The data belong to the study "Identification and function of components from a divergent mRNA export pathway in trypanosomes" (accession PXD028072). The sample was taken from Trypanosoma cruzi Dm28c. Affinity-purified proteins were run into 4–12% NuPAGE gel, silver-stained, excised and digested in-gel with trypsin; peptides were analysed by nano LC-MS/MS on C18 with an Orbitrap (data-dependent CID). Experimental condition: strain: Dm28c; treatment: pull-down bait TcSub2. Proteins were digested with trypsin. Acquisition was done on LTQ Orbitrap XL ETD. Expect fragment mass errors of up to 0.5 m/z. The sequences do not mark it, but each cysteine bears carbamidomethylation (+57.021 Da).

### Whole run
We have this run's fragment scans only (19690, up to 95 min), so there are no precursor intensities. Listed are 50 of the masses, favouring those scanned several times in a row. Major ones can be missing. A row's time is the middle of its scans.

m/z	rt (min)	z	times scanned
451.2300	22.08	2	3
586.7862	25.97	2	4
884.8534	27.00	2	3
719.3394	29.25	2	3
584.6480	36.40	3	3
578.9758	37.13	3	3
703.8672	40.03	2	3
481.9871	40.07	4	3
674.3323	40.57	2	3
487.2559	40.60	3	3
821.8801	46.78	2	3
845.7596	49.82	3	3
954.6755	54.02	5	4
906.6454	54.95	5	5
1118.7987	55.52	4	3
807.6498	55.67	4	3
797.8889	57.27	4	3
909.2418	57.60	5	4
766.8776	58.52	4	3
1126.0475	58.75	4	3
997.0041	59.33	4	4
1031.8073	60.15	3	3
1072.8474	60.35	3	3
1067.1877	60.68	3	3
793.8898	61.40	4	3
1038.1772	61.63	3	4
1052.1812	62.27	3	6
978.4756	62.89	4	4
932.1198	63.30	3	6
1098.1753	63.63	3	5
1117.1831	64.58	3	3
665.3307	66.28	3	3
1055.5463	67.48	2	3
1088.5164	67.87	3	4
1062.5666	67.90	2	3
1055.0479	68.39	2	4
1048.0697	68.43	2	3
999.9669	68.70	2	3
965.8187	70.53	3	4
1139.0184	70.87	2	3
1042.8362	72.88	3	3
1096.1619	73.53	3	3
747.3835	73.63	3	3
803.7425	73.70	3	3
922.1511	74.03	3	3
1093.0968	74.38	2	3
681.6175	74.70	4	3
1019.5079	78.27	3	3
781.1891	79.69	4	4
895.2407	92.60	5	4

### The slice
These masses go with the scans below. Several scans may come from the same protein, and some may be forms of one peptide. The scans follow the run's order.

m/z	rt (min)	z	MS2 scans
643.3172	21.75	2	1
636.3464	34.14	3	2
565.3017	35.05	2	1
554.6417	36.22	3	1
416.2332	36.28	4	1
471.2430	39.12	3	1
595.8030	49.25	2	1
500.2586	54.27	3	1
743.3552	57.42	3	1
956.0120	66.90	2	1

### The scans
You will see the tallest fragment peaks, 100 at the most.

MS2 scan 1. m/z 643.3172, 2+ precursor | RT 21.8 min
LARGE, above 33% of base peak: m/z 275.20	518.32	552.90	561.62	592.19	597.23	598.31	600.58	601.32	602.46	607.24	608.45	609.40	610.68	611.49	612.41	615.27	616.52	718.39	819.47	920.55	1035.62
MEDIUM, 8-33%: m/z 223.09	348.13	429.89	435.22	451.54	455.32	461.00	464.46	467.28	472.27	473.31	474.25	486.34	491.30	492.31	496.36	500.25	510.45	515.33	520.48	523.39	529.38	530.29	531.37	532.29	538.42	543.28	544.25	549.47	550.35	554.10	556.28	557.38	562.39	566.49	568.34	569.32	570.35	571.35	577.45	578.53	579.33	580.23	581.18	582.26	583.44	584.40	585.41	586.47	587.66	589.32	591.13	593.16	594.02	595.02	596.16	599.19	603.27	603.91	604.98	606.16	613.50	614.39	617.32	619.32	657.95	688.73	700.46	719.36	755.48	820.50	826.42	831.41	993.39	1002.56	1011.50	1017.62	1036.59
Fragment annotation: {"y2 +KK": 275.20, "y4 +TD": 491.30, "y5 +Q": 619.32, "y6 +V": 718.39, "y7 +T": 819.47, "y8 +T": 920.55, "y9 +D": 1035.62, "y9(2+)": 518.32, "b4": 467.28, "b9": 1011.50, "b3-18": 348.13, "b9-18": 993.39, "a2": 223.09, "y6 M+1": 719.36, "y7 M+1": 820.50, "y9 M+1": 1036.59}
Candidate: YSDTTVQTDKK
Certainty: 99%
Runners-up: none found

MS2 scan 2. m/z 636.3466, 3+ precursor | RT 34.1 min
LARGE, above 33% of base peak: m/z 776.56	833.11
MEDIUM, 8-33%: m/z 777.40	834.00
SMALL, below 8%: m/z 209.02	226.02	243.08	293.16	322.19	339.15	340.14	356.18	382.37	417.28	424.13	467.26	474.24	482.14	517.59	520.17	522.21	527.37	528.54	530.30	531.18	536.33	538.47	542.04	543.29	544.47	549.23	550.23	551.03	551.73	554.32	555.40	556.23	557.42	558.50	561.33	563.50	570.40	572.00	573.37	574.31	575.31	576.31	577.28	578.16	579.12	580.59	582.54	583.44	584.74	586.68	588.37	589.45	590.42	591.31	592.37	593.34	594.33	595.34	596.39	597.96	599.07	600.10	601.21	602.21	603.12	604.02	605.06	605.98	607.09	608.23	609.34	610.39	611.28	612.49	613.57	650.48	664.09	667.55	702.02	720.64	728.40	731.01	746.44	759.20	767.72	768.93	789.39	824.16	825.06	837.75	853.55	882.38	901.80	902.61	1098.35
Fragment annotation: {"y9(2+)": 558.50, "y10(2+) +P": 607.09, "y11(2+) +N": 664.09, "y13(2+) +PQ": 776.56, "y14(2+) +L": 833.11, "b2 +NQ": 243.08, "b3 +L": 356.18, "b2-17": 226.02}
Candidate: NQLPQNPHNTIYAIKR
Certainty: 99%
Runners-up: none found

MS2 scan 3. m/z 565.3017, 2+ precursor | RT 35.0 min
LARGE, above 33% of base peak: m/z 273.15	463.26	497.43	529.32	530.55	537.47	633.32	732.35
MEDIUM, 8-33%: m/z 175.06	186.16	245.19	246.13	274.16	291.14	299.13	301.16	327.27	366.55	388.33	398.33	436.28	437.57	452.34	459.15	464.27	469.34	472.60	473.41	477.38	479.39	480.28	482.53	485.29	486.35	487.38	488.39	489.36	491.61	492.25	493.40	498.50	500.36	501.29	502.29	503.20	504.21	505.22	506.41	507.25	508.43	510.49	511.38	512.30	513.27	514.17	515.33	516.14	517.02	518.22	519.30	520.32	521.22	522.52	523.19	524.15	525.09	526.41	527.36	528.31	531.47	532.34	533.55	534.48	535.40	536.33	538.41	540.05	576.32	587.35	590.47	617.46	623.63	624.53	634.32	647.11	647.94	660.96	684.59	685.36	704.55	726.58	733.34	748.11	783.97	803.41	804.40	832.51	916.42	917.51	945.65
Fragment annotation: {"y1 +R": 175.06, "y4 +QEG": 489.36, "y5 +S": 576.32, "y6 +G": 633.32, "y7 +V": 732.35, "y8 +A": 803.41, "y9 +L": 916.42, "b3 +NVL": 327.27, "b4 +A": 398.33, "b5 +V": 497.43, "b5-17": 480.28, "b6-18": 536.33, "a2": 186.16, "a3": 299.13, "b5 M+1": 498.50, "y6 M+1": 634.32, "y7 M+1": 733.34, "y8 M+1": 804.40, "y9 M+1": 917.51}
Candidate: NVLAVGSQEGR
Certainty: 99%
Runners-up: none found

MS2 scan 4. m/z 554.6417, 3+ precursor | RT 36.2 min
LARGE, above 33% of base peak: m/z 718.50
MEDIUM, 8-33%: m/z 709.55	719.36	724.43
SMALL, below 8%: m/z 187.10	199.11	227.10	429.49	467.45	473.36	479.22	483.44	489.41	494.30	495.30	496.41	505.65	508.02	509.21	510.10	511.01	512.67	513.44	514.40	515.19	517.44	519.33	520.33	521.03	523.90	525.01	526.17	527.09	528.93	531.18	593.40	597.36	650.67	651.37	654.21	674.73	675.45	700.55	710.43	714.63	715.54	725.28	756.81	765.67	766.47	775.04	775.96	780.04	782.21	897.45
Fragment annotation: {"y11(2+)": 593.40, "y12(2+) +Y": 674.73, "y13(2+) +S": 718.50, "y14(2+) +L": 775.04, "y13-18(2+)": 709.55, "a2": 199.11}
Candidate: LLSYEVVADKDGKPK
Certainty: 99%
Runners-up: none found

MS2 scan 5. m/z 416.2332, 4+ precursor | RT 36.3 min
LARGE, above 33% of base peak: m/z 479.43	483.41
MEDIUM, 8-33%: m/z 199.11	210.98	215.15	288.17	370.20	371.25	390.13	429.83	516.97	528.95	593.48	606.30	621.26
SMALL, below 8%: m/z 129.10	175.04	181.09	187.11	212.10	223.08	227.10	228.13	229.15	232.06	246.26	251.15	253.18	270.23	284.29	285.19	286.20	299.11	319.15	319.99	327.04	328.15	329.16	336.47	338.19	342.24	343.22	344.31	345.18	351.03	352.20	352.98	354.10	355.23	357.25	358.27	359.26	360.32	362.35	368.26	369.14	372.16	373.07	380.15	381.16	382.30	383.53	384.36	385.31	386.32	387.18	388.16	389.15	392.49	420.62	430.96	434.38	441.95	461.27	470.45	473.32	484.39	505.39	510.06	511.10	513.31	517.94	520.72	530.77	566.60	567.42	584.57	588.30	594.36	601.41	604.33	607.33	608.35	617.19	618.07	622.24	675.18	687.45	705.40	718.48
Fragment annotation: {"y4(2+)": 215.15, "y8(2+)": 429.83, "y10(2+) +VV": 528.95, "y11(2+) +E": 593.48, "y14(3+) +LSY": 516.97, "b5": 606.30, "b6 +V": 705.40, "a2": 199.11, "y9(2+) or y13(3+)": 479.43, "b5 M+1": 607.33}
Candidate: LLSYEVVADKDGKPK
Certainty: 98%
Runners-up: none found

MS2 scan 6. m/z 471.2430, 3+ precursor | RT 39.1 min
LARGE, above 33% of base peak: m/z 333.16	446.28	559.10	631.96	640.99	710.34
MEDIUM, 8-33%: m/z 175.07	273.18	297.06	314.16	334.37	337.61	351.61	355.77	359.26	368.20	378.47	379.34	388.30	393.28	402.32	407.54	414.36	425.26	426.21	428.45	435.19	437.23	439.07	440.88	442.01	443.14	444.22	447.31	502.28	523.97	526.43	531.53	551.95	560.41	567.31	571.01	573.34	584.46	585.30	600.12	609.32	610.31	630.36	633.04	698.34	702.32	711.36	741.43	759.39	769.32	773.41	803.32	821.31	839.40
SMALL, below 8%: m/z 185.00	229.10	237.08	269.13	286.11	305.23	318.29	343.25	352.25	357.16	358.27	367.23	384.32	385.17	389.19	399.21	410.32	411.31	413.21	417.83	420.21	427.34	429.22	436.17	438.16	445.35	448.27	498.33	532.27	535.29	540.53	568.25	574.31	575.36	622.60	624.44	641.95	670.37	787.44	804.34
Fragment annotation: {"y3 +GEK": 333.16, "y4 +L": 446.28, "y5 +Y": 609.32, "y6 +T": 710.34, "y6(2+)": 355.77, "y7 +E": 839.40, "y7(2+)": 420.21, "y11(2+)": 640.99, "b4": 502.28, "b5 +A": 573.34, "b6 +E": 702.32, "b6(2+)": 351.61, "b7 +T": 803.32, "b7(2+)": 402.32, "y11-18(2+)": 631.96, "y4 M+1": 447.31, "b5 M+1": 574.31, "y6 M+1": 711.36, "b7 M+1": 804.34}
Candidate: MKEIAETYLGEK
Certainty: 99%
Runners-up: none found

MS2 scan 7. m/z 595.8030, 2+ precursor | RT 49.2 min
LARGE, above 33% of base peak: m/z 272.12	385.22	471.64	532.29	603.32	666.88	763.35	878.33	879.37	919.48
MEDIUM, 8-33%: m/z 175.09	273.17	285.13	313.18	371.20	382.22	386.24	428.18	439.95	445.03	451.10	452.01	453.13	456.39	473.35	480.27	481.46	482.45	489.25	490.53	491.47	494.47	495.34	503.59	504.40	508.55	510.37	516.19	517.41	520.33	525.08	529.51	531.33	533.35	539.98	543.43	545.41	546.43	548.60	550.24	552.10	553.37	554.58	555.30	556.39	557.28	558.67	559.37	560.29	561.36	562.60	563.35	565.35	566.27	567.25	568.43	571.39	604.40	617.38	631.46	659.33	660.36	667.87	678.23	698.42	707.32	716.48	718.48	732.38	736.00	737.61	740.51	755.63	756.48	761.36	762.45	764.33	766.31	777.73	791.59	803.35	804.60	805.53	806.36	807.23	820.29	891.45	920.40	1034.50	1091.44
Fragment annotation: {"y1 +R": 175.09, "y2 +P": 272.12, "y3 +L": 385.22, "y4 +F": 532.29, "y5 +A": 603.32, "y6 +C": 763.35, "y7 +D": 878.33, "y9 +GV": 1034.50, "y10 +G": 1091.44, "y10(2+)": 546.43, "b4": 313.18, "b5 +D": 428.18, "b7 +CA": 659.33, "b8 +F": 806.36, "b9 +L": 919.48, "a4": 285.13, "y3 M+1": 386.24, "y5 M+1": 604.40, "y6 M+1": 764.33, "b8 M+1": 807.23, "y7 M+1": 879.37, "b9 M+1": 920.40}
Candidate: VGGVDCAFLPR
Certainty: 99%
Runners-up: none found

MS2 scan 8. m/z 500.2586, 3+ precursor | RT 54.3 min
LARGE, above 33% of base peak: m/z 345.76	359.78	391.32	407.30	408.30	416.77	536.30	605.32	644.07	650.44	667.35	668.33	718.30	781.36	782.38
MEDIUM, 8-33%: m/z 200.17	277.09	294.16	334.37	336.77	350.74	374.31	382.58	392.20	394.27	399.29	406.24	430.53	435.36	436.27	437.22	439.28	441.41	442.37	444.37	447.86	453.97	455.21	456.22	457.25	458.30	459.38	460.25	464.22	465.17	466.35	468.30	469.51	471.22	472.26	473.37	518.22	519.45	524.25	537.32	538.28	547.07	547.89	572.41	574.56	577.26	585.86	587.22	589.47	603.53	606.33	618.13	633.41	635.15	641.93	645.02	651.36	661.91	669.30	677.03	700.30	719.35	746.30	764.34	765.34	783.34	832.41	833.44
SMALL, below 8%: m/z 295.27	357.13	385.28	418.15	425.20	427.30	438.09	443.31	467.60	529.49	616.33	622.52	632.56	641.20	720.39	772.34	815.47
Fragment annotation: {"y2 +FK": 294.16, "y3 +L": 407.30, "y4 +E": 536.30, "y5 +M": 667.35, "y6 +N": 781.36, "y6(2+)": 391.32, "y7(2+) +L": 447.86, "y10(2+) +FEE": 650.44, "b2 +AK": 200.17, "b5 +FEE": 605.32, "b6 +L": 718.30, "b6(2+)": 359.78, "b7 +N": 832.41, "b7(2+)": 416.77, "b10(2+) +MEL": 603.53, "b11(2+) +F": 677.03, "b7-17": 815.47, "a5 or y9(2+)": 577.26, "y4 M+1": 537.32, "b5 M+1": 606.33, "y5 M+1": 668.33, "b6 M+1": 719.35, "y6 M+1": 782.38, "b7 M+1": 833.44}
Candidate: AKFEELNMELFK
Certainty: 99%
Runners-up: none found

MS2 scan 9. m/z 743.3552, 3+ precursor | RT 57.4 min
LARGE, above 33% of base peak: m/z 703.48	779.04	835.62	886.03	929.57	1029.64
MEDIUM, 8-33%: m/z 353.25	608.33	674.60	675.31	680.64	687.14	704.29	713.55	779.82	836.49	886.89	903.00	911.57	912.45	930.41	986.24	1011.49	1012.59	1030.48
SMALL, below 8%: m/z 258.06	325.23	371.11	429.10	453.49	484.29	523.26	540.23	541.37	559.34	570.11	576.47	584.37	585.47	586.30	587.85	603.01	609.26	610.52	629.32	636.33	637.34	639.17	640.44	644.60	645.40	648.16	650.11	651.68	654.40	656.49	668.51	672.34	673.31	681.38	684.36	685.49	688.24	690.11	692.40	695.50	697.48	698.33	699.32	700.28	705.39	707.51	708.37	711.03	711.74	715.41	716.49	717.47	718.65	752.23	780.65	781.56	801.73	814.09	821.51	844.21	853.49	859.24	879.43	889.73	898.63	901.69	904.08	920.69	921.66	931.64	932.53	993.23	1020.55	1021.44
Fragment annotation: {"y12(2+)": 687.14, "y14(2+) +SP": 779.04, "y15(2+) +L": 835.62, "y16(2+) +T": 886.03, "y17(2+) +S": 929.57, "y18(2+) +L": 986.24, "y19(2+) +S": 1029.64, "b3 +AVS": 258.06, "b6 +LST": 559.34, "b7 +L": 672.34, "b4-18": 353.25}
Candidate: AVSLSTLSPYMFSGSDDHSVK
Certainty: 99%
Runners-up: none found

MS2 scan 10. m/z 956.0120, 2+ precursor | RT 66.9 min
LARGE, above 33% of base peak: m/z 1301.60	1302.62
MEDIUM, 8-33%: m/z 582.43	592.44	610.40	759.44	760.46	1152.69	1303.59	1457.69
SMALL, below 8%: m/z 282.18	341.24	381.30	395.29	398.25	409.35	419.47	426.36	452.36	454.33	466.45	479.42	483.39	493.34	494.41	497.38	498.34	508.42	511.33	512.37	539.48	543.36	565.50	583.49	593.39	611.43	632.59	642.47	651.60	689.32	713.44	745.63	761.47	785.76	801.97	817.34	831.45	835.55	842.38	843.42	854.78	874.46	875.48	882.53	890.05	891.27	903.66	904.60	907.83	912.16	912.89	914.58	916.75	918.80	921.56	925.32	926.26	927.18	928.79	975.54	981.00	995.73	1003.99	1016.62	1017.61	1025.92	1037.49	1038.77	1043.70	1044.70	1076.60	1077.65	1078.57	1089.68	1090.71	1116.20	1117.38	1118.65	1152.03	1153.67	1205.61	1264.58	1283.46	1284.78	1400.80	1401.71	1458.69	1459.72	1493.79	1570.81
Fragment annotation: {"y6": 759.44, "y7 +D": 874.46, "y8 +T": 975.54, "y9 +T": 1076.60, "y11 +PQ": 1301.60, "y12 +V": 1400.80, "y13 +G": 1457.69, "b5": 454.33, "b6 +G": 511.33, "b7 +V": 610.40, "b9 +PQ": 835.55, "b12 +TTD": 1152.69, "b7-18": 592.44, "a5": 426.36, "a6": 483.39, "a7": 582.43, "b6 M+1": 512.37, "b7 M+1": 611.43, "y6 M+1": 760.46, "y7 M+1": 875.48, "b12 M+1": 1153.67, "y11 M+1": 1302.62, "y12 M+1": 1401.71, "y13 M+1": 1458.69}
Candidate: GVALLGVPQTTDPGWIMR
Certainty: 99%
Runners-up: none found

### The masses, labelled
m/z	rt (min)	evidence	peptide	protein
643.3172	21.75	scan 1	YSDTTVQTDKK	Glucose-regulated protein 78 (V5BCB8)
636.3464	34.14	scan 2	NQLPQNPHNTIYAIKR	Glucose-regulated protein 78 (V5BCB8)
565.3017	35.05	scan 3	NVLAVGSQEGR	Uncharacterized protein (V5B4Z8)
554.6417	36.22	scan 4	LLSYEVVADKDGKPK	Glucose-regulated protein 78 (V5BCB8)
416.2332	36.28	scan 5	LLSYEVVADKDGKPK	Glucose-regulated protein 78 (V5BCB8)
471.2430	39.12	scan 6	MKEIAETYLGEK	Glucose-regulated protein 78 (V5BCB8)
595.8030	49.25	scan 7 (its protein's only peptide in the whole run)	VGGVDCAFLPR	Purine nucleoside phosphorylase (A0A2V2V2P8) (rests on one peptide)
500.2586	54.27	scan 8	AKFEELNMELFK	Glucose-regulated protein 78 (V5BCB8)
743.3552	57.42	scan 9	AVSLSTLSPYMFSGSDDHSVK	Uncharacterized protein (V5B4Z8)
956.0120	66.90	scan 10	GVALLGVPQTTDPGWIMR	Uncharacterized protein (V5B4Z8)

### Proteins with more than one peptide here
- Scans 1, 2, 4, 5, 6 and 8: 5 peptides of Glucose-regulated protein 78 (TCDM_08367, V5BCB8). These scans cover residues 80-95, 101-126, 151-162 and 322-333 of its 651 residues.
- Scans 3, 9 and 10: 3 peptides of Uncharacterized protein (TCDM_02856, V5B4Z8). These scans cover residues 21-38, 188-208 and 373-383 of its 443 residues.